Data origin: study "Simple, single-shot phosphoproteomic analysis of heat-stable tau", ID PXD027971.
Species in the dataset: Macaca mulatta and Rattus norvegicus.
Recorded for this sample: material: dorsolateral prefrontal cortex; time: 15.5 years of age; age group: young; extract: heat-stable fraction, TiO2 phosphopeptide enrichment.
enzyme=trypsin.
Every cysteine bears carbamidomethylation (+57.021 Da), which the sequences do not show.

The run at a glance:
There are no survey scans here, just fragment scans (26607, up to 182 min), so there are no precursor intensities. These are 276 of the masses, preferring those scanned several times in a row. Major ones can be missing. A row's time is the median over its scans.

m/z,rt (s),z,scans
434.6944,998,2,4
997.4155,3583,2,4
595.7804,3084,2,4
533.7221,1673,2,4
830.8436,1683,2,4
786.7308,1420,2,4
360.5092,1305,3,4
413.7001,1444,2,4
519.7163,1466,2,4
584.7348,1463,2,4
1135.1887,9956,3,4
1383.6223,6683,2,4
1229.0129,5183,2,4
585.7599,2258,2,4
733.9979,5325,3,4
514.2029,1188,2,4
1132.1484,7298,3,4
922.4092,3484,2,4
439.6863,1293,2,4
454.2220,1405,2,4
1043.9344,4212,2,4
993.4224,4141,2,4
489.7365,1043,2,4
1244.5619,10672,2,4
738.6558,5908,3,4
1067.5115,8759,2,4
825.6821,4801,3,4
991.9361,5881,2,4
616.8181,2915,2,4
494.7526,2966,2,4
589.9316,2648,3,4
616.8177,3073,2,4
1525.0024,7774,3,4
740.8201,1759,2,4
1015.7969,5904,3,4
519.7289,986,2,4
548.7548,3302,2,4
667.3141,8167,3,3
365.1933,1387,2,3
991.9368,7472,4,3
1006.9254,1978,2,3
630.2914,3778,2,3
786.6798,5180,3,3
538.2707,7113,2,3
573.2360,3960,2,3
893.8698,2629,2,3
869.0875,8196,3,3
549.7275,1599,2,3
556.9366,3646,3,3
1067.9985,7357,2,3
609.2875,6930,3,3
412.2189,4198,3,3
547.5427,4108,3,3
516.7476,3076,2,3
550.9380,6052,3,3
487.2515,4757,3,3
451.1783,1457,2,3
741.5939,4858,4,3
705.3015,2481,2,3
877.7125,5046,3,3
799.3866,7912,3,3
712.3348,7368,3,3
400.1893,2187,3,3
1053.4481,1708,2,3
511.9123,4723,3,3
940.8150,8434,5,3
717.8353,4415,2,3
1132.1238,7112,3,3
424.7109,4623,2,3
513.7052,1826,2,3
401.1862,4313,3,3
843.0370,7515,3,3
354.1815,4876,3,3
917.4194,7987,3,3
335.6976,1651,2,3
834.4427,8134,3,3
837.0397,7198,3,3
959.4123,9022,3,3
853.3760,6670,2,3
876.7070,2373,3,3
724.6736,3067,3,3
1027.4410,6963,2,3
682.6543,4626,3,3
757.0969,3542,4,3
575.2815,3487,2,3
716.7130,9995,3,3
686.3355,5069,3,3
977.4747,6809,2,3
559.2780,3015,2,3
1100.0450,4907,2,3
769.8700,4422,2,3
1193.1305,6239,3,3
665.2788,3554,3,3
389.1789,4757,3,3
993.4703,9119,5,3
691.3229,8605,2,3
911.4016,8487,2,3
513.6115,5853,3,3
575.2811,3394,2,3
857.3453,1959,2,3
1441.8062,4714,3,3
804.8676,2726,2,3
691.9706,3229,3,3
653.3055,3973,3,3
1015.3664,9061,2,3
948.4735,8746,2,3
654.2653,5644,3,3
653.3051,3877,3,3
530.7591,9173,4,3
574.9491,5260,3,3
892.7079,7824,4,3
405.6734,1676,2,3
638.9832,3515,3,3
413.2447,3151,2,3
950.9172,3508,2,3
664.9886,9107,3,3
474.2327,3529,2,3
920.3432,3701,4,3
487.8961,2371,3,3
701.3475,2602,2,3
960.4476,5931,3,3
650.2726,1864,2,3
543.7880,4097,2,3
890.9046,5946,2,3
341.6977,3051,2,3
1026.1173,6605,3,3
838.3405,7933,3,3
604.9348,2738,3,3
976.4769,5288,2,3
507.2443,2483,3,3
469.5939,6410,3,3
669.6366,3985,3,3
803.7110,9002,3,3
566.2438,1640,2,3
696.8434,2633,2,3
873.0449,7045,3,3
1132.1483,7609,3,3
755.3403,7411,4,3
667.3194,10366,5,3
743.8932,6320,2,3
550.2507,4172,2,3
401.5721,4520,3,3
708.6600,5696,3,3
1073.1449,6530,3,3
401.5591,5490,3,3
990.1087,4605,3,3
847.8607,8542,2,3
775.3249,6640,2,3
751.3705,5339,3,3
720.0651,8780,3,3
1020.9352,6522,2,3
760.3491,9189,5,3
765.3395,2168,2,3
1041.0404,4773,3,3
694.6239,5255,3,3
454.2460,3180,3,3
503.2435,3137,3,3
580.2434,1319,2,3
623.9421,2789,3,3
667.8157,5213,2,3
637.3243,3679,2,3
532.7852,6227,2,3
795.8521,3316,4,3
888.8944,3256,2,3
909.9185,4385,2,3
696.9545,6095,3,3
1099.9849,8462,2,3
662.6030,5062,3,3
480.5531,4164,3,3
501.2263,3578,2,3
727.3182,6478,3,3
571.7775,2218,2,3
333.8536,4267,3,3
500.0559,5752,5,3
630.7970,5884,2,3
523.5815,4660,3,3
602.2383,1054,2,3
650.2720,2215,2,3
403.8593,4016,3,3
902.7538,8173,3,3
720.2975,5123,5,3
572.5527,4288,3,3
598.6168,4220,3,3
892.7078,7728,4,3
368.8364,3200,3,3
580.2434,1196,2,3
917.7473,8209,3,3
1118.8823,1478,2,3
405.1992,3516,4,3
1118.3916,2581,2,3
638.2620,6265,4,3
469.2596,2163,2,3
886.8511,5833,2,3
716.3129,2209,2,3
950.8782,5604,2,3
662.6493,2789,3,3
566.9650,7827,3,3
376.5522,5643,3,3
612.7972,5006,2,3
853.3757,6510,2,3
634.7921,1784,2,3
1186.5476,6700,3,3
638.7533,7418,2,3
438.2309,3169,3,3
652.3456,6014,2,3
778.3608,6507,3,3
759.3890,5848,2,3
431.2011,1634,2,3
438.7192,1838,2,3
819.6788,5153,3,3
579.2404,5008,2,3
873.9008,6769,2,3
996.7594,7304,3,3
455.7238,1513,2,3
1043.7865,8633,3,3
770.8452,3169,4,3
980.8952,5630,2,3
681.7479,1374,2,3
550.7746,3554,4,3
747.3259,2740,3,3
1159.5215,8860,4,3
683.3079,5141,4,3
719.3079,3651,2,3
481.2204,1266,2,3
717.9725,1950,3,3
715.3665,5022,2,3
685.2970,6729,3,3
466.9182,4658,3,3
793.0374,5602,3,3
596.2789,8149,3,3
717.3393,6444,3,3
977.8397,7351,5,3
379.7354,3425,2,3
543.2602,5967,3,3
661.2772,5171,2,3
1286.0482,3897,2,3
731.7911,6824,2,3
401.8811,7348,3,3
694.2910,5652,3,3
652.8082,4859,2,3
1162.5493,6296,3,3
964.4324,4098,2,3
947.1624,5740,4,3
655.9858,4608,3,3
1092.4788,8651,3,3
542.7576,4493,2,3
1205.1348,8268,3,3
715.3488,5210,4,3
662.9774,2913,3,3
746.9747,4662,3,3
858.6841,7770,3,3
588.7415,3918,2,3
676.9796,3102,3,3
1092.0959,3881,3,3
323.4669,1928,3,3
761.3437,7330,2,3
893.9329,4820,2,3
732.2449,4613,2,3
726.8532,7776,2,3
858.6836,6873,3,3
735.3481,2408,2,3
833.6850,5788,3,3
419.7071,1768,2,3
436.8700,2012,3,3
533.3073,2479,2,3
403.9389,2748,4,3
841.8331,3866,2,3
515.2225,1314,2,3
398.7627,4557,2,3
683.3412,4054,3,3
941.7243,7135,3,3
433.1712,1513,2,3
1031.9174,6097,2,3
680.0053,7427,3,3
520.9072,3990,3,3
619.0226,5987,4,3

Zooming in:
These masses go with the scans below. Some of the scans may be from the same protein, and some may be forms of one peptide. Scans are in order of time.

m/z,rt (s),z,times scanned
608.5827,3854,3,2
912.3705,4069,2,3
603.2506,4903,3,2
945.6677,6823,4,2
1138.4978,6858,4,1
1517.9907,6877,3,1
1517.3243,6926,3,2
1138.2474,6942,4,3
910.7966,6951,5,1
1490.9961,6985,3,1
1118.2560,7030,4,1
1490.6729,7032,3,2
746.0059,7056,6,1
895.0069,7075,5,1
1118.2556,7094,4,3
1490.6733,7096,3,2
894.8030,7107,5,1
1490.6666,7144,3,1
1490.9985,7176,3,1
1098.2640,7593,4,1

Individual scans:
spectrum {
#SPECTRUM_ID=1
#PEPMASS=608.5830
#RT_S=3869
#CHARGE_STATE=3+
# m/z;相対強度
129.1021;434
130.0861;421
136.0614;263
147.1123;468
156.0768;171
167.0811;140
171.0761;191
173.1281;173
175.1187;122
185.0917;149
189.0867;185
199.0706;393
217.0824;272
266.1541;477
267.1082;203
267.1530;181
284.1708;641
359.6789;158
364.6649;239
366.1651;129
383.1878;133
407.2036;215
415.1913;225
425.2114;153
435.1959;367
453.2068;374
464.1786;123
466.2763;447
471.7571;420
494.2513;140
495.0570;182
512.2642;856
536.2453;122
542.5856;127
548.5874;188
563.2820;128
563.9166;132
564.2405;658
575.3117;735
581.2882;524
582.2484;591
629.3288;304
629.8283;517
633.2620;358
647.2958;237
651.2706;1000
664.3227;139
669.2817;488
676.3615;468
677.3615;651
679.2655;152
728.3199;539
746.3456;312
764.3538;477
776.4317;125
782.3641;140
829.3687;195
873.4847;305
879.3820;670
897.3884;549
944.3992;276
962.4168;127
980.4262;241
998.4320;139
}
Rank 1: ESVHESIDTM[Oxidation]S[Phospho]PMHK (0.99)
Assignments:
651.2706: b6-H2O
512.2642: y4
879.3820: b8-H2O
564.2405: b5-H2O
284.1708: y2
582.2484: b5
897.3884: b8
728.3199: y6-H3PO4
581.2882: y5-H3PO4
669.2817: b6
764.3538: b7-H2O
147.1123: y1
129.1021: y1-H2O
130.0861: y1-NH3
199.0706: b2-H2O
453.2068: b4
435.1959: b4-H2O
944.3992: y8-H3PO4
217.0824: b2
980.4262: b9-H2O
364.6649: y6-H3PO4 2+
415.1913: y7-H3PO4 2+
267.1082: int. HE
829.3687: y7-H3PO4
189.0867: a2
425.2114: a4
679.2655: y5
782.3641: b7
494.2513: y4-H2O
998.4320: b9
464.1786: y7 2+

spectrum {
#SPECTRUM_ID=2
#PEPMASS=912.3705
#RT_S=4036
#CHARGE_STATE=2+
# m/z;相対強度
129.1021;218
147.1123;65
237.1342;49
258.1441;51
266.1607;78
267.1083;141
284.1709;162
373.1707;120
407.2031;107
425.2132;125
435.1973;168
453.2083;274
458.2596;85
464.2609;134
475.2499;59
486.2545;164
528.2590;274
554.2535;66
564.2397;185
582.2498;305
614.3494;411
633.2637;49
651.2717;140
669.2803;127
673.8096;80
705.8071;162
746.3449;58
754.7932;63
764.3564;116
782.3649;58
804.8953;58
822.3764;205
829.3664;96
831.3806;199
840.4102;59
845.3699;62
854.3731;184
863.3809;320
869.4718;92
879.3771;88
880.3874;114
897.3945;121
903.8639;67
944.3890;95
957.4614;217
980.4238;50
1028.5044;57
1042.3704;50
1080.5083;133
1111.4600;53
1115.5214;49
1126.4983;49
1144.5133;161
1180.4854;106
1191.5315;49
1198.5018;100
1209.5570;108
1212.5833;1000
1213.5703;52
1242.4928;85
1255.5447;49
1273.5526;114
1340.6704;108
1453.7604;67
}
The same neutral mass as scan 1, in a different charge state, but 3 min later. A modification may sit on another residue here, which would move the fragments between the two sites. Shared peaks include that scan's b4, b5, b6, b7, b8, y1 and y2.
Rank 1: ESVHESIDTMS[Phospho]PM[Oxidation]HK (0.95) or ESVHESIDT[Phospho]MSPM[Oxidation]HK (0.05)
The fragments leave the site open.
Assignments under the best match:
863.3809: precursor-H3PO4 2+
582.2498: b5
528.2590: y4
453.2083: b4
129.1021: y1-H2O
564.2397: b5-H2O
435.1973: b4-H2O
284.1709: y2
705.8071: y12-H3PO4 2+
1144.5133: y10-H3PO4
267.1083: int. HE
651.2717: b6-H2O
464.2609: y4-CH4SO
669.2803: b6
425.2132: a4
897.3945: b8
764.3564: b7-H2O
1273.5526: y11-H3PO4
1198.5018: b11-H3PO4
829.3664: y7-H3PO4
944.3890: y8-H3PO4
879.3771: b8-H2O
1242.4928: y10
266.1607: y2-H2O
554.2535: a5
147.1123: y1
754.7932: y12 2+
782.3649: b7
1111.4600: b10-H2O
980.4238: b9-H2O
1042.3704: y8
237.1342: int. VH

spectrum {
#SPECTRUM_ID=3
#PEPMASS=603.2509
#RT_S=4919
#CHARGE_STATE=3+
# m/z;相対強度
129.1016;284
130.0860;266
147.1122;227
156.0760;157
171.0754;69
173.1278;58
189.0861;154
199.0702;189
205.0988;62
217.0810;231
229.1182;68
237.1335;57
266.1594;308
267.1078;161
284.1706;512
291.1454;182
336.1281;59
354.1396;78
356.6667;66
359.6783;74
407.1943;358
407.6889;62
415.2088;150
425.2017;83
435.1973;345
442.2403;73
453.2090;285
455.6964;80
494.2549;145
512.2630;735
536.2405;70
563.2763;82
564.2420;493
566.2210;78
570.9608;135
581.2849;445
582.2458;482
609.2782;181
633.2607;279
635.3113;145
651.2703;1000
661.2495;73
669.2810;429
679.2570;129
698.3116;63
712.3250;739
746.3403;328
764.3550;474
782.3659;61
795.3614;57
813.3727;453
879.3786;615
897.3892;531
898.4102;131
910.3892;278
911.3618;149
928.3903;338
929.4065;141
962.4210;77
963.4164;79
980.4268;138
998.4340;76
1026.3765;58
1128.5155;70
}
Compared with scan 2, the neutral mass is about 16.00 Da lighter. The peaks in common include that scan's b4, b5, b6, b7, b8, y1 and y2. Moved by the same mass: that scan's y4 to 512.2630, y8 to 1026.3765.
Rank 1: ESVHESIDTMS[Phospho]PMHK (0.98)
Assignments:
651.2703: b6-H2O
712.3250: y6-H3PO4
512.2630: y4
879.3786: b8-H2O
897.3892: b8
284.1706: y2
564.2420: b5-H2O
582.2458: b5
764.3550: b7-H2O
813.3727: y7-H3PO4
581.2849: y5-H3PO4
669.2810: b6
407.1943: y7-H3PO4 2+
435.1973: b4-H2O
928.3903: y8-H3PO4
266.1594: y2-H2O
453.2090: b4
129.1016: y1-H2O
130.0860: y1-NH3
217.0810: b2
147.1122: y1
199.0702: b2-H2O
291.1454: y5-H3PO4 2+
267.1078: int. HE
189.0861: a2
415.2088: y3
494.2549: y4-H2O
980.4268: b9-H2O
679.2570: y5
354.1396: int. HES
998.4340: b9
661.2495: y5-H2O
1128.5155: y10-H3PO4
229.1182: int. ID
356.6667: y6-H3PO4 2+
782.3659: b7
336.1281: int. HES-H2O
1026.3765: y8
237.1335: int. VH

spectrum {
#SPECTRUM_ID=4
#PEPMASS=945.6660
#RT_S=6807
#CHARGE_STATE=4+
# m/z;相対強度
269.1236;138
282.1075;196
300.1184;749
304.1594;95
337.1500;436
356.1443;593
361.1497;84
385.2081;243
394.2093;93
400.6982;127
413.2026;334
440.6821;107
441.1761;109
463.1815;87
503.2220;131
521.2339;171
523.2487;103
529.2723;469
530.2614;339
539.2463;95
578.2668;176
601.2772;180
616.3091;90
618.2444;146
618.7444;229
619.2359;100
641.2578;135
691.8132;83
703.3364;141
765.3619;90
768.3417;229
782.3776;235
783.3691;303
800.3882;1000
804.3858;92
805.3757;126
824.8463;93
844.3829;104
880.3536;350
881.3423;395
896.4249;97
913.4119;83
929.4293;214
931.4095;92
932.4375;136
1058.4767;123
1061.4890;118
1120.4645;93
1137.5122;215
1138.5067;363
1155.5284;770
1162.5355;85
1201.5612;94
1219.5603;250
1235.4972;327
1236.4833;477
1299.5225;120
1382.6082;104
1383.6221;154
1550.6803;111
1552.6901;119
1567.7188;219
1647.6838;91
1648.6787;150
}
Rank 1: EPQPSPPAQETGYSTLAQS[Phospho]YPSDLPEEPSSPQER (0.55) or EPQPSPPAQETGYS[Phospho]TLAQSYPSDLPEEPSSPQER (0.15) or EPQPSPPAQETGYST[Phospho]LAQSYPSDLPEEPSSPQER (0.15)
The fragments leave the site open.
Assignments under the best match:
800.3882: y7
1155.5284: y10
300.1184: int. PSD
356.1443: int. PEE
529.2723: y4
337.1500: b3-H2O
1138.5067: y10-NH3
413.2026: int. PSDL
783.3691: y7-NH3
1219.5603: b12
782.3776: y7-H2O
1567.7188: y14
1137.5122: y10-H2O
929.4293: y8
282.1075: int. PSD-H2O
578.2668: y10 2+
521.2339: b5-H2O
1383.6221: y12
703.3364: y6
932.4375: b9
400.6982: y7 2+
1058.4767: y9
1552.6901: b15-H2O
1061.4890: b10
1550.6803: y14-NH3
1382.6082: b13
523.2487: int. PPAQE
539.2463: b5
304.1594: y2
1201.5612: b12-H2O
394.2093: int. PPAQ
804.3858: b8
616.3091: y5
463.1815: int. YPSD
1162.5355: b11
913.4119: y33 4+

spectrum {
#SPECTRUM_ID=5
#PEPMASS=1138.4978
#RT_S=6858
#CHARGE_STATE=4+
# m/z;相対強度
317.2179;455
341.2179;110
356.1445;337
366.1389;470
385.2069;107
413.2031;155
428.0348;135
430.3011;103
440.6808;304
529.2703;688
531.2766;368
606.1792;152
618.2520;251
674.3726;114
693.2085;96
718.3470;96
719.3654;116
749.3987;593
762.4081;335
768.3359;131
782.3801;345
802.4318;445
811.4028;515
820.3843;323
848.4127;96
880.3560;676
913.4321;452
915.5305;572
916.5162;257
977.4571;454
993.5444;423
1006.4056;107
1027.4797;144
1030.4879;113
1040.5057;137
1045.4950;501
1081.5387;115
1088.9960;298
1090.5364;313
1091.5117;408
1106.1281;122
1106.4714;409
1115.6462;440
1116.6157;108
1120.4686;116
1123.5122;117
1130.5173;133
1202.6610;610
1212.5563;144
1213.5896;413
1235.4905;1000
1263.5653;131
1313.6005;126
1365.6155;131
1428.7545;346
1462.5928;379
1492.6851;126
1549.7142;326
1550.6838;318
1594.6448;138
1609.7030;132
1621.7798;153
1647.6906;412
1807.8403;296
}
Rank 1: EFQTGKEPQPS[Phospho]PPAQETGYSTLAQSYPSDLPEEPSS[Phospho]PQER with an M+1 precursor (0.25) or EFQTGKEPQPSPPAQETGYS[Phospho]TLAQSYPSDLPEEPSS[Phospho]PQER with an M+1 precursor (0.10) or EFQTGKEPQPSPPAQETGYSTLAQS[Phospho]YPSDLPEEPSS[Phospho]PQER with an M+1 precursor (0.05) or EFQTGKEPQPSPPAQET[Phospho]GYSTLAQSYPSDLPEEPSS[Phospho]PQER with an M+1 precursor (0.05) or none of these (0.55)
The fragments leave the site open.
Assignments under the best match:
1235.4905: y10
529.2703: y4
880.3560: y7
1045.4950: b9
1647.6906: y14
782.3801: y7-H3PO4
356.1445: int. PEE
1549.7142: y14-H3PO4
820.3843: b7
440.6808: y7 2+
618.2520: y10 2+
413.2031: int. PSDL
1027.4797: b9-H2O
1365.6155: y12-H3PO4
1120.4686: b20 2+

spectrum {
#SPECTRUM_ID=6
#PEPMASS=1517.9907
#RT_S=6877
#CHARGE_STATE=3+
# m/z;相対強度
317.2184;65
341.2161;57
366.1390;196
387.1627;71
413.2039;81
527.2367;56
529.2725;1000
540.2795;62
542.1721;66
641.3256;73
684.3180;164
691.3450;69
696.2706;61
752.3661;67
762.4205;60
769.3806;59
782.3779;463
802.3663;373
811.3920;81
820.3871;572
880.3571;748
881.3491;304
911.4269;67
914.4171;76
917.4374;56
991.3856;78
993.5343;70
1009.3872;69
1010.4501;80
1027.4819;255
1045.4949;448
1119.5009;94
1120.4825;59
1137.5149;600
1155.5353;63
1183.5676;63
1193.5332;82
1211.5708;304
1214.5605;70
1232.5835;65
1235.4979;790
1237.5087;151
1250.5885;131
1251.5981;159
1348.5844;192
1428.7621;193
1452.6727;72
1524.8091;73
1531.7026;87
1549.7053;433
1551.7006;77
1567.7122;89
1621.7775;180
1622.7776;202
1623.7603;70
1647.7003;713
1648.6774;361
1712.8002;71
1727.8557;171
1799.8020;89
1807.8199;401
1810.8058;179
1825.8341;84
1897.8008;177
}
Rank 1: EFQTGKEPQPS[Phospho]PPAQETGYSTLAQSYPSDLPEEPSS[Phospho]PQER with an M+2 precursor (0.25) or EFQTGKEPQPSPPAQETGYS[Phospho]TLAQSYPSDLPEEPSS[Phospho]PQER with an M+2 precursor (0.20) or EFQTGKEPQPSPPAQET[Phospho]GYSTLAQSYPSDLPEEPSS[Phospho]PQER with an M+2 precursor (0.15) or EFQTGKEPQPSPPAQETGY[Phospho]STLAQSYPSDLPEEPSS[Phospho]PQER with an M+2 precursor (0.15) or none of these (0.25)
The fragments leave the site open.
Assignments under the best match:
529.2725: y4
1235.4979: y10
880.3571: y7
1647.7003: y14
1137.5149: y10-H3PO4
820.3871: b7
782.3779: y7-H3PO4
1045.4949: b9
1549.7053: y14-H3PO4
802.3663: b7-H2O
1211.5708: b11-H3PO4
1027.4819: b9-H2O
1348.5844: y11
1897.8008: y16
1251.5981: y11-H3PO4 isotope
1250.5885: y11-H3PO4
1799.8020: y16-H3PO4
413.2039: int. PSDL
991.3856: y8-H2O
1452.6727: y13-H3PO4
1712.8002: y15-H3PO4
387.1627: b3-H2O
1009.3872: y8
691.3450: b6
911.4269: y8-H3PO4
696.2706: y5
1120.4825: b20 2+
917.4374: b8

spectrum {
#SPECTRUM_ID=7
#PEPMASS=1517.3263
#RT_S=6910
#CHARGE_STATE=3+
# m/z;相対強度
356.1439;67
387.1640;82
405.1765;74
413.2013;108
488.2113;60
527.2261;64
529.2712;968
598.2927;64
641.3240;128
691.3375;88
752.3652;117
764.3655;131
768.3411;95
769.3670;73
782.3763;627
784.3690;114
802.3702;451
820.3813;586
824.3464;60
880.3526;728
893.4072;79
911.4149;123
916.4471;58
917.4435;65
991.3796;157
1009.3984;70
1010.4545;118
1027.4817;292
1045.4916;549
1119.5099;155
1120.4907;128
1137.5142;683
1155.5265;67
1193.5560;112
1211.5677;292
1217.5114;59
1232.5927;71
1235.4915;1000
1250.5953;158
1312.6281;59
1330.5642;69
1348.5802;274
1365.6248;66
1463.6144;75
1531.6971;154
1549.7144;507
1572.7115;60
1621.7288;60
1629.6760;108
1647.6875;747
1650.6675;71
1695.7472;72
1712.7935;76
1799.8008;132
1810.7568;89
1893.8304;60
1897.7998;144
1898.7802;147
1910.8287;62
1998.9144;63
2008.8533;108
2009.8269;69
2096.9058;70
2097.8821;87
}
Rank 1: EFQTGKEPQPS[Phospho]PPAQETGYSTLAQSYPSDLPEEPSS[Phospho]PQER (0.80) or none of these (0.20)
Assignments:
1235.4915: y10
529.2712: y4
1647.6875: y14
880.3526: y7
1137.5142: y10-H3PO4
782.3763: y7-H3PO4
820.3813: b7
1045.4916: b9
1549.7144: y14-H3PO4
802.3702: b7-H2O
1211.5677: b11-H3PO4
1027.4817: b9-H2O
1348.5802: y11
1250.5953: y11-H3PO4
991.3796: y8-H2O
1897.7998: y16
1799.8008: y16-H3PO4
1120.4907: b20 2+
911.4149: y8-H3PO4
413.2013: int. PSDL
1629.6760: y14-H2O
1810.7568: y15
691.3375: b6
387.1640: b3-H2O
1712.7935: y15-H3PO4
1463.6144: y12
405.1765: b3
2096.9058: y18
1009.3984: y8
1330.5642: y11-H2O
356.1439: int. PEE
1365.6248: y12-H3PO4
917.4435: b8
598.2927: y5-H3PO4
1998.9144: y18-H3PO4
824.3464: y14 2+
1572.7115: y28 2+
488.2113: b4-H2O

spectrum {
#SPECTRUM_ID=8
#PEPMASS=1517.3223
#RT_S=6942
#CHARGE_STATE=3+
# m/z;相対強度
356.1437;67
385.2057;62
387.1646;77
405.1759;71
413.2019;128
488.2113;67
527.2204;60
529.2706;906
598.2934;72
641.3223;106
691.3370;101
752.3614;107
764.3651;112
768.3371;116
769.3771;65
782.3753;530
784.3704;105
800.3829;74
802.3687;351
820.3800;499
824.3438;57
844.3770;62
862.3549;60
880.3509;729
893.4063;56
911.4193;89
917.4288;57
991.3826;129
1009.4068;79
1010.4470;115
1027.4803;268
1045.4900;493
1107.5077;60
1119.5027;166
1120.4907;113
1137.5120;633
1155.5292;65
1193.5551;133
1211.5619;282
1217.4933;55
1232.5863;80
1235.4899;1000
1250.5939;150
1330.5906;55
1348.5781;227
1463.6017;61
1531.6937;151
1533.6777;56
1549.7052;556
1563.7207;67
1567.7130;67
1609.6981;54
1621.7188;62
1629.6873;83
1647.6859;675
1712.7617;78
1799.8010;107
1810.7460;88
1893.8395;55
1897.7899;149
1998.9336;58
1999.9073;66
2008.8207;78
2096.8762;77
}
Rank 1: EFQTGKEPQPS[Phospho]PPAQETGYSTLAQSYPSDLPEEPSS[Phospho]PQER (0.80) or none of these (0.20)
Assignments:
1235.4899: y10
529.2706: y4
880.3509: y7
1647.6859: y14
1137.5120: y10-H3PO4
1549.7052: y14-H3PO4
782.3753: y7-H3PO4
820.3800: b7
1045.4900: b9
802.3687: b7-H2O
1211.5619: b11-H3PO4
1027.4803: b9-H2O
1348.5781: y11
1250.5939: y11-H3PO4
1897.7899: y16
991.3826: y8-H2O
413.2019: int. PSDL
1799.8010: y16-H3PO4
691.3370: b6
911.4193: y8-H3PO4
1810.7460: y15
1629.6873: y14-H2O
2008.8207: y17-NH3
1712.7617: y15-H3PO4
2096.8762: y18
387.1646: b3-H2O
598.2934: y5-H3PO4
405.1759: b3
488.2113: b4-H2O
356.1437: int. PEE
1463.6017: y12
917.4288: b8
824.3438: y14 2+

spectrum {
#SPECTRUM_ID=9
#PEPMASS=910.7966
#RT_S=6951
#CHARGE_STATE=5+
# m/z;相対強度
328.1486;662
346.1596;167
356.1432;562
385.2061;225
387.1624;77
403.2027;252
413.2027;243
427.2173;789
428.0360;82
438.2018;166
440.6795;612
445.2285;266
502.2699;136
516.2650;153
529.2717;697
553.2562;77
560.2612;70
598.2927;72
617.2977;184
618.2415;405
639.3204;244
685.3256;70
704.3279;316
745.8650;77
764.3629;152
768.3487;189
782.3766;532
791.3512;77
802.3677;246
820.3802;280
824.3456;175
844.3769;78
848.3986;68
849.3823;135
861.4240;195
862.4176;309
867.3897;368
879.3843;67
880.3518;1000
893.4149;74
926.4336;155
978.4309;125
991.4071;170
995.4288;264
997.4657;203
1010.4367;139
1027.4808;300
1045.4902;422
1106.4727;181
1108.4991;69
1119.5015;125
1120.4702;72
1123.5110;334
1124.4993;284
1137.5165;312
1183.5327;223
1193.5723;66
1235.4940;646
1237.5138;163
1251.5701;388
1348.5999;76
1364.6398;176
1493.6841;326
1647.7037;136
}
Rank 1: EFQTGKEPQPS[Phospho]PPAQETGYSTLAQSYPSDLPEEPSS[Phospho]PQER (0.80) or none of these (0.20)
Assignments:
880.3518: y7
529.2717: y4
1235.4940: y10
440.6795: y7 2+
356.1432: int. PEE
782.3766: y7-H3PO4
1045.4902: b9
1137.5165: y10-H3PO4
1027.4808: b9-H2O
820.3802: b7
995.4288: b18 2+
802.3677: b7-H2O
413.2027: int. PSDL
824.3456: y14 2+
387.1624: b3-H2O
598.2927: y5-H3PO4
1120.4702: b20 2+
685.3256: y6-H3PO4

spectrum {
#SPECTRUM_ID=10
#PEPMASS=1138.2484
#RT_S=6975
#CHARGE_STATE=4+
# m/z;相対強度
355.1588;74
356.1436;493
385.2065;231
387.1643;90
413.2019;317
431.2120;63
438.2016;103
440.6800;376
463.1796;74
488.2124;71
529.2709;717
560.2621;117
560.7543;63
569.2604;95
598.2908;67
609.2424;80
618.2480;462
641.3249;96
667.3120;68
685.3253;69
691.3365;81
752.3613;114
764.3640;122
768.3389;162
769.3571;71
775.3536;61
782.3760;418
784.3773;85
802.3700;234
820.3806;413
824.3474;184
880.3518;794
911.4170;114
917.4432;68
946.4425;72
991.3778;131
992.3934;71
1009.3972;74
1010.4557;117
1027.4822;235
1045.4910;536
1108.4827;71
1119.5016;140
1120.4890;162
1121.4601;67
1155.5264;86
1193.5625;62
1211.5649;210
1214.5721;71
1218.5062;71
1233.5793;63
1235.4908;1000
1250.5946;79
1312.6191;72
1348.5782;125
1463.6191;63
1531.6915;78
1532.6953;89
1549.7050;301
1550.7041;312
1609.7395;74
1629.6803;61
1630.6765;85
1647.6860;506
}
Rank 1: EFQTGKEPQPS[Phospho]PPAQETGYSTLAQSYPSDLPEEPSS[Phospho]PQER (0.80) or none of these (0.20)
Assignments:
1235.4908: y10
880.3518: y7
529.2709: y4
1045.4910: b9
1647.6860: y14
356.1436: int. PEE
618.2480: y10 2+
782.3760: y7-H3PO4
820.3806: b7
440.6800: y7 2+
413.2019: int. PSDL
1550.7041: y14-H3PO4 isotope
1549.7050: y14-H3PO4
1027.4822: b9-H2O
802.3700: b7-H2O
1211.5649: b11-H3PO4
824.3474: y14 2+
991.3778: y8-H2O
1348.5782: y11
911.4170: y8-H3PO4
569.2604: y10-H3PO4 2+
387.1643: b3-H2O
1630.6765: y14-H2O isotope
691.3365: b6
609.2424: y10-H2O 2+
1250.5946: y11-H3PO4
463.1796: int. YPSD
355.1588: int. EPQ
1009.3972: y8
946.4425: b18-H3PO4 2+
488.2124: b4-H2O
685.3253: y6-H3PO4
598.2908: y5-H3PO4
1629.6803: y14-H2O
775.3536: y14-H3PO4 2+

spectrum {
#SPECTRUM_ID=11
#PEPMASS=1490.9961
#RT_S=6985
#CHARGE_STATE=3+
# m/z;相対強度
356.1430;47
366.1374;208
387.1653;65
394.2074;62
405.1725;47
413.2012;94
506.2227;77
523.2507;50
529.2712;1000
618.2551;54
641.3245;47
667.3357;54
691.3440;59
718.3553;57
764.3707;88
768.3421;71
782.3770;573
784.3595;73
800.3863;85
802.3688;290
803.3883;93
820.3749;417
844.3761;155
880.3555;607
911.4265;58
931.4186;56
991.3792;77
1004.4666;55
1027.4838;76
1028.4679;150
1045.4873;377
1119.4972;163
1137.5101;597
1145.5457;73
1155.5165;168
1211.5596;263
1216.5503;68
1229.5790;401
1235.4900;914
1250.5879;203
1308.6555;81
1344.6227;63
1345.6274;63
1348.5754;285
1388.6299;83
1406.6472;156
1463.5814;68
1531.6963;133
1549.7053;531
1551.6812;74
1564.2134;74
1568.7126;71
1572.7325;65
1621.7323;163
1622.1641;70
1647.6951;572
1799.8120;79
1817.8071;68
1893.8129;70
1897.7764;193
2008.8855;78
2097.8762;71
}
Rank 1: EFQTGKEPQPSPPAQETGYSTLAQSYPSDLPEEPSS[Phospho]PQER with an M+1 precursor (0.70) or EFQTGKEPQPSPPAQETGYSTLAQSYPSDLPEEPS[Phospho]SPQER with an M+1 precursor (0.15) or none of these (0.15)
The fragments leave the site open.
Assignments under the best match:
529.2712: y4
1235.4900: y10
880.3555: y7
1137.5101: y10-H3PO4
782.3770: y7-H3PO4
1647.6951: y14
1549.7053: y14-H3PO4
820.3749: b7
1229.5790: b11
1045.4873: b9
802.3688: b7-H2O
1348.5754: y11
1211.5596: b11-H2O
1250.5879: y11-H3PO4
1897.7764: y16
1406.6472: b13-NH3
1028.4679: b9-NH3
413.2012: int. PSDL
803.3883: b15-NH3 2+
1799.8120: y16-H3PO4
991.3792: y8-H2O
506.2227: b4
1027.4838: b9-H2O
1463.5814: y12
387.1653: b3-H2O
394.2074: int. PPAQ
691.3440: b6
911.4265: y8-H3PO4
618.2551: y10 2+
523.2507: b9 2+
405.1725: b3
356.1430: int. PEE

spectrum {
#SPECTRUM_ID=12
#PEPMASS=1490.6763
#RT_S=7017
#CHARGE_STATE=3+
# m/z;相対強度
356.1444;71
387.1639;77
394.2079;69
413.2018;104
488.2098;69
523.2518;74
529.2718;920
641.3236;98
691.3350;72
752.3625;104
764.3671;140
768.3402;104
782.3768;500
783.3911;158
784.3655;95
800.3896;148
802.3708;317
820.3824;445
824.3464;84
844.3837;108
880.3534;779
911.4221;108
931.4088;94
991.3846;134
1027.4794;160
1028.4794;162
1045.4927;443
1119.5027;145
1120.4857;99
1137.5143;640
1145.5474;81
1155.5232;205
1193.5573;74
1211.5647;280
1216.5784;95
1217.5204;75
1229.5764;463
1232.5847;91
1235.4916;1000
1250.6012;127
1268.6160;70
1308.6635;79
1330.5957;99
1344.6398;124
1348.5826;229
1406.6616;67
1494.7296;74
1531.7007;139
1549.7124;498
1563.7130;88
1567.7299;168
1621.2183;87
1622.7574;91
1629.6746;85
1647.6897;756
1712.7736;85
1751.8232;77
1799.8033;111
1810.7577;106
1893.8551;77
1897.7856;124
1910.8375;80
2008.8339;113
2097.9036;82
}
Rank 1: EFQTGKEPQPSPPAQETGYSTLAQSYPSDLPEEPSS[Phospho]PQER (0.70) or EFQTGKEPQPSPPAQETGYSTLAQSYPSDLPEEPS[Phospho]SPQER (0.15)
The fragments leave the site open.
Assignments under the best match:
1235.4916: y10
529.2718: y4
880.3534: y7
1647.6897: y14
1137.5143: y10-H3PO4
782.3768: y7-H3PO4
1549.7124: y14-H3PO4
1229.5764: b11
820.3824: b7
1045.4927: b9
802.3708: b7-H2O
1211.5647: b11-H2O
1348.5826: y11
1028.4794: b9-H2O isotope
1027.4794: b9-H2O
991.3846: y8-H2O
1250.6012: y11-H3PO4
1897.7856: y16
2008.8339: y17-NH3
1799.8033: y16-H3PO4
911.4221: y8-H3PO4
1810.7577: y15
413.2018: int. PSDL
1621.2183: y29 2+
1629.6746: y14-H2O
1712.7736: y15-H3PO4
824.3464: y14 2+
387.1639: b3-H2O
1751.8232: b16
523.2518: b9 2+
1494.7296: b14
691.3350: b6
356.1444: int. PEE
394.2079: int. PPAQ
488.2098: b4-H2O
1406.6616: b13-NH3

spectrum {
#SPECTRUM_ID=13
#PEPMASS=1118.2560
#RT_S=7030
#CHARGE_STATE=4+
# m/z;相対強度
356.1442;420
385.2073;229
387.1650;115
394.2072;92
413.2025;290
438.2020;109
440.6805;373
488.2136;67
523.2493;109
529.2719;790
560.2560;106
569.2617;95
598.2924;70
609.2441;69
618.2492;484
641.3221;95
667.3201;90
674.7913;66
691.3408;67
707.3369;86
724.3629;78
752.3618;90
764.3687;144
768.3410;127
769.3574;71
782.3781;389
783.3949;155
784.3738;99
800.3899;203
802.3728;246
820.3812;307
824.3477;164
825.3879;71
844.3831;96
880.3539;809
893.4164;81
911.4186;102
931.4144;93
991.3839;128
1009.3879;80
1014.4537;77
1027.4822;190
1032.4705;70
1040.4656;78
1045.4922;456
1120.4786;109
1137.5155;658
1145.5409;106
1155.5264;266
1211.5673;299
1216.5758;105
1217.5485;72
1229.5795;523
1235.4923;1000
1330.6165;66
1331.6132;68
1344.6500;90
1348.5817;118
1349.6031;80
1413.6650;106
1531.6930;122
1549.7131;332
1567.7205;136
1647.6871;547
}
Rank 1: EFQTGKEPQPSPPAQETGYSTLAQSYPSDLPEEPSS[Phospho]PQER (0.85) or none of these (0.15)
Assignments:
1235.4923: y10
880.3539: y7
529.2719: y4
1137.5155: y10-H3PO4
1647.6871: y14
1229.5795: b11
618.2492: y10 2+
1045.4922: b9
356.1442: int. PEE
782.3781: y7-H3PO4
440.6805: y7 2+
1549.7131: y14-H3PO4
820.3812: b7
1211.5673: b11-H2O
413.2025: int. PSDL
802.3728: b7-H2O
1027.4822: b9-H2O
824.3477: y14 2+
991.3839: y8-H2O
1348.5817: y11
387.1650: b3-H2O
523.2493: b9 2+
911.4186: y8-H3PO4
569.2617: y10-H3PO4 2+
394.2072: int. PPAQ
1009.3879: y8
1040.4656: y9-H3PO4
598.2924: y5-H3PO4
609.2441: y10-H2O 2+
691.3408: b6
488.2136: b4-H2O
674.7913: y11 2+
1330.6165: b25 2+

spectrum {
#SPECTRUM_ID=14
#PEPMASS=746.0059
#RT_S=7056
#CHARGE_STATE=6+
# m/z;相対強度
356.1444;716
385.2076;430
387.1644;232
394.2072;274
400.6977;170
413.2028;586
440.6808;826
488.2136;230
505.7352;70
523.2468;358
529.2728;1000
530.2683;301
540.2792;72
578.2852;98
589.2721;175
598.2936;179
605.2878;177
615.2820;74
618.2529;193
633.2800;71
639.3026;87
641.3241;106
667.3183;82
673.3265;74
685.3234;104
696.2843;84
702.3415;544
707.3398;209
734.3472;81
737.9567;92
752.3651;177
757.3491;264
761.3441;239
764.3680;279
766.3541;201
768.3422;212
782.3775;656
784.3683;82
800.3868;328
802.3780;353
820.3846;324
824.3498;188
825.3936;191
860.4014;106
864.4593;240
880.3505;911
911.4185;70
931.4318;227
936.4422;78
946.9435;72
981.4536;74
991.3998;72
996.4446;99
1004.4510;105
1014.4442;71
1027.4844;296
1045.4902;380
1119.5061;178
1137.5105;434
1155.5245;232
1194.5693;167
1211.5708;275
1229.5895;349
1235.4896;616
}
Rank 1: EFQTGKEPQPSPPAQETGYSTLAQSYPSDLPEEPSS[Phospho]PQER with an M+1 precursor (0.80) or none of these (0.20)
Assignments:
529.2728: y4
880.3505: y7
440.6808: y7 2+
356.1444: int. PEE
782.3775: y7-H3PO4
1235.4896: y10
413.2028: int. PSDL
1137.5105: y10-H3PO4
1045.4902: b9
523.2468: b9 2+
802.3780: b7-H2O
1229.5895: b11
820.3846: b7
1027.4844: b9-H2O
1211.5708: b11-H2O
394.2072: int. PPAQ
387.1644: b3-H2O
488.2136: b4-H2O
618.2529: y10 2+
824.3498: y14 2+
598.2936: y5-H3PO4
685.3234: y6-H3PO4
696.2843: y5
615.2820: b11 2+
673.3265: b6-H2O
991.3998: y8-H2O
946.9435: b18-NH3 2+
911.4185: y8-H3PO4

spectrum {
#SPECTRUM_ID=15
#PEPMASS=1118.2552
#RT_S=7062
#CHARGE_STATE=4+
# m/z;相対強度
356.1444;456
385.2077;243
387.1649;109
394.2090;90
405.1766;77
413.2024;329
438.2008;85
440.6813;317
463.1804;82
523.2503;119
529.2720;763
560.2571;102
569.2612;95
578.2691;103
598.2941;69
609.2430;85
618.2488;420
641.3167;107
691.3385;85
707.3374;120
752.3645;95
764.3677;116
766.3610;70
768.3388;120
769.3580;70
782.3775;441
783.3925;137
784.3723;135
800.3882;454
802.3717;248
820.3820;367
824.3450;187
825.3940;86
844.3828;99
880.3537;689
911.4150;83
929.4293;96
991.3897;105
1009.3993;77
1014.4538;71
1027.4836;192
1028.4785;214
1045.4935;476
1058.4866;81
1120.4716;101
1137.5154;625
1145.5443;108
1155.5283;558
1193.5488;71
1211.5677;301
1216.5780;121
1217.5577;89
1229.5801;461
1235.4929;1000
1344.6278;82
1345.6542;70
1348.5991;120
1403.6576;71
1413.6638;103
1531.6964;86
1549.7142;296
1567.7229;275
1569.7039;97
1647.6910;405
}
Same precursor as scan 13. The peaks in common include scan 13's y4, y7, y7 2+, y8, y10, y10 2+, y14 and y14 2+.
Rank 1: EFQTGKEPQPSPPAQETGYSTLAQSYPSDLPEEPSS[Phospho]PQER (0.85) or none of these (0.15)
Assignments:
1235.4929: y10
529.2720: y4
880.3537: y7
1137.5154: y10-H3PO4
1045.4935: b9
1229.5801: b11
356.1444: int. PEE
782.3775: y7-H3PO4
618.2488: y10 2+
1647.6910: y14
820.3820: b7
413.2024: int. PSDL
440.6813: y7 2+
1211.5677: b11-H2O
1549.7142: y14-H3PO4
802.3717: b7-H2O
1028.4785: b9-H2O isotope
1027.4836: b9-H2O
824.3450: y14 2+
523.2503: b9 2+
387.1649: b3-H2O
991.3897: y8-H2O
569.2612: y10-H3PO4 2+
394.2090: int. PPAQ
609.2430: y10-H2O 2+
691.3385: b6
911.4150: y8-H3PO4
463.1804: int. YPSD
1009.3993: y8
405.1766: b3
598.2941: y5-H3PO4

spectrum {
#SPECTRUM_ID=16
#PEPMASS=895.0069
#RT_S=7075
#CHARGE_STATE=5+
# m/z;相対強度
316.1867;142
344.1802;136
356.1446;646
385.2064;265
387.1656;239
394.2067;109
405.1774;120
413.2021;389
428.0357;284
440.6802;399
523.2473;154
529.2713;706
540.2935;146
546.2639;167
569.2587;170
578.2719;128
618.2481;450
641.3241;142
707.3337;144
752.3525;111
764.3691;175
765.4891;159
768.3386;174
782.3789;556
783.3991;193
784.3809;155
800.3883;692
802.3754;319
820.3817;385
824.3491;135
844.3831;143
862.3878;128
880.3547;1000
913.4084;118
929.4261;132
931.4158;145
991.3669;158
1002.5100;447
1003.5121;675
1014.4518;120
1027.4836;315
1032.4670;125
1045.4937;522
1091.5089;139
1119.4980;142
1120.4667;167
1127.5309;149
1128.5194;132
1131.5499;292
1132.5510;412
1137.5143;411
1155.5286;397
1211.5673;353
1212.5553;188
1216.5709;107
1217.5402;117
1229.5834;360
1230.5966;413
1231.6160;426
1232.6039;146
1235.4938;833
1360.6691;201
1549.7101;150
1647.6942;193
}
Rank 1: EFQTGKEPQPSPPAQETGYSTLAQSYPSDLPEEPSS[Phospho]PQER with an M+1 precursor (0.45) or EFQTGKEPQPSPPAQETGYSTLAQSYPSDLPEEPS[Phospho]SPQER with an M+1 precursor (0.15) or none of these (0.40)
The fragments leave the site open.
Assignments under the best match:
880.3547: y7
1235.4938: y10
529.2713: y4
356.1446: int. PEE
782.3789: y7-H3PO4
1045.4937: b9
618.2481: y10 2+
1230.5966: b11 isotope
1137.5143: y10-H3PO4
440.6802: y7 2+
413.2021: int. PSDL
820.3817: b7
1229.5834: b11
1211.5673: b11-H2O
802.3754: b7-H2O
1027.4836: b9-H2O
387.1656: b3-H2O
1647.6942: y14
1212.5553: b11-NH3
569.2587: y10-H3PO4 2+
523.2473: b9 2+
1549.7101: y14-H3PO4
824.3491: y14 2+
405.1774: b3
394.2067: int. PPAQ

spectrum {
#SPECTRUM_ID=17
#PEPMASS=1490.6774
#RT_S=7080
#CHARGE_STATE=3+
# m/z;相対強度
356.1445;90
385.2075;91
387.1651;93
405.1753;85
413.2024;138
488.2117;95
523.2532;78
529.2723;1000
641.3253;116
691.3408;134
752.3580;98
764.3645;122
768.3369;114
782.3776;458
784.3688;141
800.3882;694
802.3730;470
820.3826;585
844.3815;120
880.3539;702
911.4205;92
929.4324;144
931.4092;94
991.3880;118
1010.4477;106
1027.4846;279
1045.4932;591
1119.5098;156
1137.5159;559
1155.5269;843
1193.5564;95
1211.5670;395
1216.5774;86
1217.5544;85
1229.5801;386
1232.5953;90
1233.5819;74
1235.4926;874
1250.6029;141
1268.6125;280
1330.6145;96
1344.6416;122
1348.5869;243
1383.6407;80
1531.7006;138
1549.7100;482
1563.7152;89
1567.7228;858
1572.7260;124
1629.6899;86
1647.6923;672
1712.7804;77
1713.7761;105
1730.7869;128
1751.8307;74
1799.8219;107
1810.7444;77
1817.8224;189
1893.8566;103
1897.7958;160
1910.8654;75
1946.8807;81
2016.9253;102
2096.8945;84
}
Rank 1: EFQTGKEPQPSPPAQETGYSTLAQSYPSDLPEEPSS[Phospho]PQER (0.40) or EFQTGKEPQPSPPAQETGYS[Phospho]TLAQSYPSDLPEEPSSPQER (0.15) or EFQTGKEPQPSPPAQET[Phospho]GYSTLAQSYPSDLPEEPSSPQER (0.10) or EFQTGKEPQPSPPAQETGYSTLAQSYPSDLPEEPS[Phospho]SPQER (0.10) or none of these (0.25)
The fragments leave the site open.
Assignments under the best match:
529.2723: y4
1235.4926: y10
880.3539: y7
1647.6923: y14
1045.4932: b9
820.3826: b7
1137.5159: y10-H3PO4
1549.7100: y14-H3PO4
802.3730: b7-H2O
782.3776: y7-H3PO4
1211.5670: b11-H2O
1229.5801: b11
1027.4846: b9-H2O
1348.5869: y11
1897.7958: y16
1250.6029: y11-H3PO4
413.2024: int. PSDL
691.3408: b6
991.3880: y8-H2O
1799.8219: y16-H3PO4
1713.7761: y15-H3PO4 isotope
1330.6145: b25 2+
488.2117: b4-H2O
387.1651: b3-H2O
911.4205: y8-H3PO4
356.1445: int. PEE
1629.6899: y14-H2O
405.1753: b3
2096.8945: y18
523.2532: b9 2+
1712.7804: y15-H3PO4
1810.7444: y15
1751.8307: b16

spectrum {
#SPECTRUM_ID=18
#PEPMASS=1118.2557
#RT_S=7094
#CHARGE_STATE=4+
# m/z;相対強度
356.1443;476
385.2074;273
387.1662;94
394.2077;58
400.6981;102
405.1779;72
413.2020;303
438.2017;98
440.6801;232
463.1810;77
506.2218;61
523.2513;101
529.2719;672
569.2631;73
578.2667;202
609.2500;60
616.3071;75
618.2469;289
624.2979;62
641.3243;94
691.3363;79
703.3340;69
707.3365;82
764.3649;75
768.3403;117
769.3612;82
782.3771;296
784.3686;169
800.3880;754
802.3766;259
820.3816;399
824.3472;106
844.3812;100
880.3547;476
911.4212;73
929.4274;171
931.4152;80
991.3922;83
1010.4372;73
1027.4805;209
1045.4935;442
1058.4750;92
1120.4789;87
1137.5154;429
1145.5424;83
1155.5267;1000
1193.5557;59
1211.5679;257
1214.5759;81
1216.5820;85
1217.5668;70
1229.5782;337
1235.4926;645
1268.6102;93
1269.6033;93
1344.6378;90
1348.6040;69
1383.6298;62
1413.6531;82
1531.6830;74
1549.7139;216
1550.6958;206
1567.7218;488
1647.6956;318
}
Rank 1: EFQTGKEPQPSPPAQETGYS[Phospho]TLAQSYPSDLPEEPSSPQER (0.30) or EFQTGKEPQPSPPAQET[Phospho]GYSTLAQSYPSDLPEEPSSPQER (0.25) or EFQTGKEPQPS[Phospho]PPAQETGYSTLAQSYPSDLPEEPSSPQER (0.10) or EFQTGKEPQPSPPAQETGYST[Phospho]LAQSYPSDLPEEPSSPQER (0.10) or none of these (0.25)
The fragments leave the site open.
Assignments under the best match:
1155.5267: y10
800.3880: y7
529.2719: y4
1567.7218: y14
356.1443: int. PEE
1045.4935: b9
1137.5154: y10-H2O
820.3816: b7
1229.5782: b11
413.2020: int. PSDL
782.3771: y7-H2O
802.3766: b7-H2O
1211.5679: b11-H2O
1549.7139: y14-H2O
1027.4805: b9-H2O
1550.6958: y14-NH3
578.2667: y10 2+
929.4274: y8
784.3686: y14 2+
400.6981: y7 2+
523.2513: b9 2+
387.1662: b3-H2O
1269.6033: y11 isotope
1268.6102: y11
1058.4750: y9
1120.4789: b20 2+
691.3363: b6
463.1810: int. YPSD
616.3071: y5
569.2631: y10-H2O 2+
911.4212: y8-H2O
405.1779: b3
703.3340: y6
624.2979: int. PPAQET
1383.6298: y12
506.2218: b4
394.2077: int. PPAQ

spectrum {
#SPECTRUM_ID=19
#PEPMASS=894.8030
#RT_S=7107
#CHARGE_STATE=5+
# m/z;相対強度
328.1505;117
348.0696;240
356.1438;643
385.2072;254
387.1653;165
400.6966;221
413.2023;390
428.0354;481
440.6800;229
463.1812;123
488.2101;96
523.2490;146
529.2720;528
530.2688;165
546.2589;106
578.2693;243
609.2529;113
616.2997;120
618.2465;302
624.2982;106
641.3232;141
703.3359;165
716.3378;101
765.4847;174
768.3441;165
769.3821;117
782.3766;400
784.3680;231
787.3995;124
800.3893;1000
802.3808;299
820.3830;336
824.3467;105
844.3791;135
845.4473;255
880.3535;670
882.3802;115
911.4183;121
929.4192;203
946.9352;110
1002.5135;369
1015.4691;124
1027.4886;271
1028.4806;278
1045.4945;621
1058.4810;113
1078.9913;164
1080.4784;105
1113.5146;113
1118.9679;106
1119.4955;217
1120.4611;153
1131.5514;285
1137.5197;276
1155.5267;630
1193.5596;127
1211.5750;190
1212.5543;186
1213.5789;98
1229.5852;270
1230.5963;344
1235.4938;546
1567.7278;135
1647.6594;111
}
Rank 1: EFQTGKEPQPSPPAQETGYSTLAQS[Phospho]YPSDLPEEPSSPQER (0.25) or EFQTGKEPQPSPPAQETGYS[Phospho]TLAQSYPSDLPEEPSSPQER (0.25) or EFQTGKEPQPSPPAQET[Phospho]GYSTLAQSYPSDLPEEPSSPQER (0.15) or EFQTGKEPQPSPPAQETGYST[Phospho]LAQSYPSDLPEEPSSPQER (0.10) or none of these (0.25)
The fragments leave the site open.
Assignments under the best match:
800.3893: y7
356.1438: int. PEE
1155.5267: y10
1045.4945: b9
529.2720: y4
782.3766: y7-H2O
413.2023: int. PSDL
1230.5963: b11 isotope
820.3830: b7
802.3808: b7-H2O
1028.4806: b9-NH3
1137.5197: y10-H2O
1027.4886: b9-H2O
1229.5852: b11
578.2693: y10 2+
784.3680: y14 2+
400.6966: y7 2+
929.4192: y8
1211.5750: b11-H2O
1212.5543: b11-NH3
703.3359: y6
387.1653: b3-H2O
523.2490: b9 2+
1567.7278: y14
463.1812: int. YPSD
911.4183: y8-H2O
616.2997: y5
1058.4810: y9
946.9352: b18-NH3 2+
624.2982: int. PPAQET
1080.4784: b20 2+
488.2101: b4-H2O

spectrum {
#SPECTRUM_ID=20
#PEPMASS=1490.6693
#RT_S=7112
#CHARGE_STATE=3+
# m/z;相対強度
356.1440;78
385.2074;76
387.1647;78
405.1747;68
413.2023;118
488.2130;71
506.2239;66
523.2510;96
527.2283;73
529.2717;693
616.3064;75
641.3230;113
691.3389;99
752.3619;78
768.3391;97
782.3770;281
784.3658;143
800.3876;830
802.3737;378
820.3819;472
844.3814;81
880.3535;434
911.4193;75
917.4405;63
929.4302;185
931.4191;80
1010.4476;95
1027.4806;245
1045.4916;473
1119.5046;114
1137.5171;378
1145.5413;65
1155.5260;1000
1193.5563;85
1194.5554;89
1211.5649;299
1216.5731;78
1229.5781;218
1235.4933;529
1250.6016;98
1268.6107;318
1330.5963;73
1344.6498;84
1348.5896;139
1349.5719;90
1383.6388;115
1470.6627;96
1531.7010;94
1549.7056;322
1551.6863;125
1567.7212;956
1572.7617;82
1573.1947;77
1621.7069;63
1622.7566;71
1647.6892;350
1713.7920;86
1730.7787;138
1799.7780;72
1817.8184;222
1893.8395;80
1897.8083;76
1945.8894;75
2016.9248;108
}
Rank 1: EFQTGKEPQPSPPAQETGYS[Phospho]TLAQSYPSDLPEEPSSPQER (0.40) or EFQTGKEPQPSPPAQET[Phospho]GYSTLAQSYPSDLPEEPSSPQER (0.35) or EFQTGKEPQPSPPAQETGYST[Phospho]LAQSYPSDLPEEPSSPQER (0.15) or EFQTGKEPQPS[Phospho]PPAQETGYSTLAQSYPSDLPEEPSSPQER (0.05)
The fragments leave the site open.
Assignments under the best match:
1155.5260: y10
1567.7212: y14
800.3876: y7
529.2717: y4
1045.4916: b9
820.3819: b7
1137.5171: y10-H2O
802.3737: b7-H2O
1549.7056: y14-H2O
1268.6107: y11
1211.5649: b11-H2O
782.3770: y7-H2O
1027.4806: b9-H2O
1817.8184: y16
1229.5781: b11
929.4302: y8
784.3658: y14 2+
1730.7787: y15
413.2023: int. PSDL
1383.6388: y12
2016.9248: y18
691.3389: b6
1250.6016: y11-H2O
523.2510: b9 2+
1470.6627: y13
387.1647: b3-H2O
356.1440: int. PEE
911.4193: y8-H2O
1945.8894: y17
616.3064: y5
488.2130: b4-H2O
405.1747: b3
506.2239: b4
917.4405: b8

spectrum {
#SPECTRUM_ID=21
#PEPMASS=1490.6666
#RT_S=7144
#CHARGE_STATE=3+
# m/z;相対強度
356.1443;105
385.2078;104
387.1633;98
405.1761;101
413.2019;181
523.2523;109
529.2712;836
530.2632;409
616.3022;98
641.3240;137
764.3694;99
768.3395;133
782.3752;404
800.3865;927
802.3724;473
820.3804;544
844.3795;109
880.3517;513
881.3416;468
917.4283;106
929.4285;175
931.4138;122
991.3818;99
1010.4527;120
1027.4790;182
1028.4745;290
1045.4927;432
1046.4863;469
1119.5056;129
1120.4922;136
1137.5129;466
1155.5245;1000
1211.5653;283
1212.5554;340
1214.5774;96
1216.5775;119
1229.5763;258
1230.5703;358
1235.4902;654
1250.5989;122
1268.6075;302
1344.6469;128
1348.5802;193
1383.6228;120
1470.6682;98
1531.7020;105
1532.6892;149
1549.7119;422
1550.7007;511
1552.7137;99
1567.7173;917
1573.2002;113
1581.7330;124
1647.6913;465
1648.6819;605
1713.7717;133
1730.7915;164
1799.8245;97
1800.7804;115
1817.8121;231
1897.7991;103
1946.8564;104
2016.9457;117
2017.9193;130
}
Rank 1: EFQTGKEPQPSPPAQET[Phospho]GYSTLAQSYPSDLPEEPSSPQER (0.35) or EFQTGKEPQPSPPAQETGYS[Phospho]TLAQSYPSDLPEEPSSPQER (0.30) or EFQTGKEPQPSPPAQETGYST[Phospho]LAQSYPSDLPEEPSSPQER (0.10) or EFQTGKEPQPS[Phospho]PPAQETGYSTLAQSYPSDLPEEPSSPQER (0.10) or none of these (0.15)
The fragments leave the site open.
Assignments under the best match:
1155.5245: y10
800.3865: y7
1567.7173: y14
529.2712: y4
820.3804: b7
1550.7007: y14-NH3
802.3724: b7-H2O
1137.5129: y10-H2O
1045.4927: b9
1549.7119: y14-H2O
782.3752: y7-H2O
1230.5703: b11 isotope
1212.5554: b11-NH3
1268.6075: y11
1028.4745: b9-NH3
1211.5653: b11-H2O
1229.5763: b11
1817.8121: y16
1027.4790: b9-H2O
413.2019: int. PSDL
929.4285: y8
1730.7915: y15
1250.5989: y11-H2O
1383.6228: y12
1800.7804: y16-NH3
523.2523: b9 2+
917.4283: b8
356.1443: int. PEE
405.1761: b3
1552.7137: b29-H3PO4 2+
616.3022: y5
387.1633: b3-H2O
1470.6682: y13

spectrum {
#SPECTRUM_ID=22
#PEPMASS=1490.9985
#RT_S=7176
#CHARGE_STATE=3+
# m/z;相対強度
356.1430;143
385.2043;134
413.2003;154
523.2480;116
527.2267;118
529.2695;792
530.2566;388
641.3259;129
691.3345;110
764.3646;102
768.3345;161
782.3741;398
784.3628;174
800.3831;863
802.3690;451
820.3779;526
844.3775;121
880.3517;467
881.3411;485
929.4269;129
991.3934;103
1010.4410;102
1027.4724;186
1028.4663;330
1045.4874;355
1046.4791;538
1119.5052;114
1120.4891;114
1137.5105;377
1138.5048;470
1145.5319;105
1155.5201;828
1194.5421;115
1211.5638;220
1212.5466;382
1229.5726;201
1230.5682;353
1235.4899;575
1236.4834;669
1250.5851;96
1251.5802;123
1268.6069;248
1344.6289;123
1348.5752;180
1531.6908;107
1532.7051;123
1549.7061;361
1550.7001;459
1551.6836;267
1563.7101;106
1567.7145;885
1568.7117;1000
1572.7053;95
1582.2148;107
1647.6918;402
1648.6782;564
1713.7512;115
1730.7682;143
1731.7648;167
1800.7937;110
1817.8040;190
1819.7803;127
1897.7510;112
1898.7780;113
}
Rank 1: EFQTGKEPQPSPPAQET[Phospho]GYSTLAQSYPSDLPEEPSSPQER with an M+1 precursor (0.35) or EFQTGKEPQPSPPAQETGYS[Phospho]TLAQSYPSDLPEEPSSPQER with an M+1 precursor (0.30) or EFQTGKEPQPSPPAQETGYST[Phospho]LAQSYPSDLPEEPSSPQER with an M+1 precursor (0.15) or EFQTGKEPQPS[Phospho]PPAQETGYSTLAQSYPSDLPEEPSSPQER with an M+1 precursor (0.05) or none of these (0.15)
The fragments leave the site open.
Assignments under the best match:
1568.7117: y14 isotope
1567.7145: y14
800.3831: y7
1155.5201: y10
529.2695: y4
820.3779: b7
1138.5048: y10-NH3
1550.7001: y14-NH3
802.3690: b7-H2O
782.3741: y7-H2O
1212.5466: b11-NH3
1137.5105: y10-H2O
1549.7061: y14-H2O
1045.4874: b9
1230.5682: b11 isotope
1028.4663: b9-NH3
1268.6069: y11
1211.5638: b11-H2O
1229.5726: b11
1817.8040: y16
1027.4724: b9-H2O
784.3628: y14 2+
1731.7648: y15 isotope
413.2003: int. PSDL
1730.7682: y15
356.1430: int. PEE
929.4269: y8
1251.5802: y11-NH3
523.2480: b9 2+
1713.7512: y15-NH3
1800.7937: y16-NH3
691.3345: b6
1250.5851: y11-H2O

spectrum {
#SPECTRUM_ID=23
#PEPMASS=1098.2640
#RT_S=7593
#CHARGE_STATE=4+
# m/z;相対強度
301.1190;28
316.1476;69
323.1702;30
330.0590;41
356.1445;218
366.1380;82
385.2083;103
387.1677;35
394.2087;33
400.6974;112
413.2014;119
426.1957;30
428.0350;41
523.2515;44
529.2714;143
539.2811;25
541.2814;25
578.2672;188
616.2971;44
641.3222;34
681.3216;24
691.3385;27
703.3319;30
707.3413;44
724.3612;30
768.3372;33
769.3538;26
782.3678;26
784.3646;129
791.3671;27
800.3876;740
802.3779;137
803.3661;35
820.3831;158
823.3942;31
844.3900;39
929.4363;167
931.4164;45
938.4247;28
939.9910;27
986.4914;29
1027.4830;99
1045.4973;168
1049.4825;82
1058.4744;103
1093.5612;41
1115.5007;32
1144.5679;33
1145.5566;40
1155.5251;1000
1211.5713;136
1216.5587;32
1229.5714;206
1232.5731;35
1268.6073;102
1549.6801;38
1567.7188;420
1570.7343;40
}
Relative to scan 15, this peptide measures about 79.96 Da lighter. The peaks in common include scan 15's b6, b7, b9, b9 2+, b11 and y4. Shifted by that mass, divided by the ion's charge: that scan's y7 to 800.3876, y7 2+ to 400.6974, y8 to 929.4363, y10 to 1155.5251, y10 2+ to 578.2672.
Rank 1: EFQTGKEPQPSPPAQETGYSTLAQSYPSDLPEEPSSPQER (0.90)
Assignments:
1155.5251: y10
800.3876: y7
1567.7188: y14
356.1445: int. PEE
1229.5714: b11
578.2672: y10 2+
1045.4973: b9
929.4363: y8
820.3831: b7
529.2714: y4
802.3779: b7-H2O
1211.5713: b11-H2O
784.3646: y14 2+
413.2014: int. PSDL
400.6974: y7 2+
1058.4744: y9
1268.6073: y11
1027.4830: b9-H2O
316.1476: int. SDL
523.2515: b9 2+
616.2971: y5
803.3661: b7-NH3
1232.5731: y22-NH3 2+
387.1677: b3-H2O
394.2087: int. PPAQ
323.1702: int. PQP
426.1957: int. PAQE
703.3319: y6
691.3385: b6
782.3678: y7-H2O

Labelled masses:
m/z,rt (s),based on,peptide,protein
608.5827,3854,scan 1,ESVHESIDTM[Oxidation]S[Phospho]PMHK,Microtubule-associated protein (G7N8T0)
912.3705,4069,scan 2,ESVHESIDTMS[Phospho]PM[Oxidation]HK (site uncertain),Microtubule-associated protein (G7N8T0)
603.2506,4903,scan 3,ESVHESIDTMS[Phospho]PMHK,Microtubule-associated protein (G7N8T0)
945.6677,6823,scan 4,EPQPSPPAQETGYSTLAQS[Phospho]YPSDLPEEPSSPQER (site uncertain),Microtubule-associated protein (G7N8T0)
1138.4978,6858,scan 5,EFQTGKEPQPS[Phospho]PPAQETGYSTLAQSYPSDLPEEPSS[Phospho]PQER with an M+1 precursor (only a guess),"Microtubule-associated protein (G7N8T0), if the peptide is right"
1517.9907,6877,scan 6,EFQTGKEPQPS[Phospho]PPAQETGYSTLAQSYPSDLPEEPSS[Phospho]PQER with an M+2 precursor (only a guess),"Microtubule-associated protein (G7N8T0), if the peptide is right"
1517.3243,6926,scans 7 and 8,EFQTGKEPQPS[Phospho]PPAQETGYSTLAQSYPSDLPEEPSS[Phospho]PQER (uncertain),"Microtubule-associated protein (G7N8T0), if the peptide is right"
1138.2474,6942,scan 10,EFQTGKEPQPS[Phospho]PPAQETGYSTLAQSYPSDLPEEPSS[Phospho]PQER (uncertain),"Microtubule-associated protein (G7N8T0), if the peptide is right"
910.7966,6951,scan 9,EFQTGKEPQPS[Phospho]PPAQETGYSTLAQSYPSDLPEEPSS[Phospho]PQER (uncertain),"Microtubule-associated protein (G7N8T0), if the peptide is right"
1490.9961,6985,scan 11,EFQTGKEPQPSPPAQETGYSTLAQSYPSDLPEEPSS[Phospho]PQER with an M+1 precursor (site uncertain),Microtubule-associated protein (G7N8T0)
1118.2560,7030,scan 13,EFQTGKEPQPSPPAQETGYSTLAQSYPSDLPEEPSS[Phospho]PQER,Microtubule-associated protein (G7N8T0)
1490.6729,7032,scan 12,EFQTGKEPQPSPPAQETGYSTLAQSYPSDLPEEPSS[Phospho]PQER (site uncertain),Microtubule-associated protein (G7N8T0)
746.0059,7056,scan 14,EFQTGKEPQPSPPAQETGYSTLAQSYPSDLPEEPSS[Phospho]PQER with an M+1 precursor (uncertain),"Microtubule-associated protein (G7N8T0), if the peptide is right"
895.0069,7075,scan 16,EFQTGKEPQPSPPAQETGYSTLAQSYPSDLPEEPSS[Phospho]PQER with an M+1 precursor (only a guess),"Microtubule-associated protein (G7N8T0), if the peptide is right"
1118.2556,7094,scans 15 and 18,EFQTGKEPQPSPPAQETGYSTLAQSYPSDLPEEPSS[Phospho]PQER,Microtubule-associated protein (G7N8T0)
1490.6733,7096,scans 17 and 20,EFQTGKEPQPSPPAQETGYSTLAQSYPSDLPEEPSS[Phospho]PQER (only a guess),"Microtubule-associated protein (G7N8T0), if the peptide is right"
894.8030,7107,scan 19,EFQTGKEPQPSPPAQETGYSTLAQS[Phospho]YPSDLPEEPSSPQER (only a guess),"Microtubule-associated protein (G7N8T0), if the peptide is right"
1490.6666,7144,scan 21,EFQTGKEPQPSPPAQET[Phospho]GYSTLAQSYPSDLPEEPSSPQER (site uncertain),Microtubule-associated protein (G7N8T0)
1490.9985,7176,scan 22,EFQTGKEPQPSPPAQET[Phospho]GYSTLAQSYPSDLPEEPSSPQER with an M+1 precursor (site uncertain),Microtubule-associated protein (G7N8T0)
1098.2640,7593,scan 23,EFQTGKEPQPSPPAQETGYSTLAQSYPSDLPEEPSSPQER,Microtubule-associated protein (G7N8T0)

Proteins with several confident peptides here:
- Scans 1, 2, 3, 4, 11, 12, 13, 15, 20, 21, 22 and 23: 3 peptides of Microtubule-associated protein (EGK_04746, G7N8T0). These scans cover residues 600-614 and 619-658 of its 1827 residues. Scans 5, 6, 7, 8, 9, 10, 14, 16, 17, 18 and 19 may belong here too.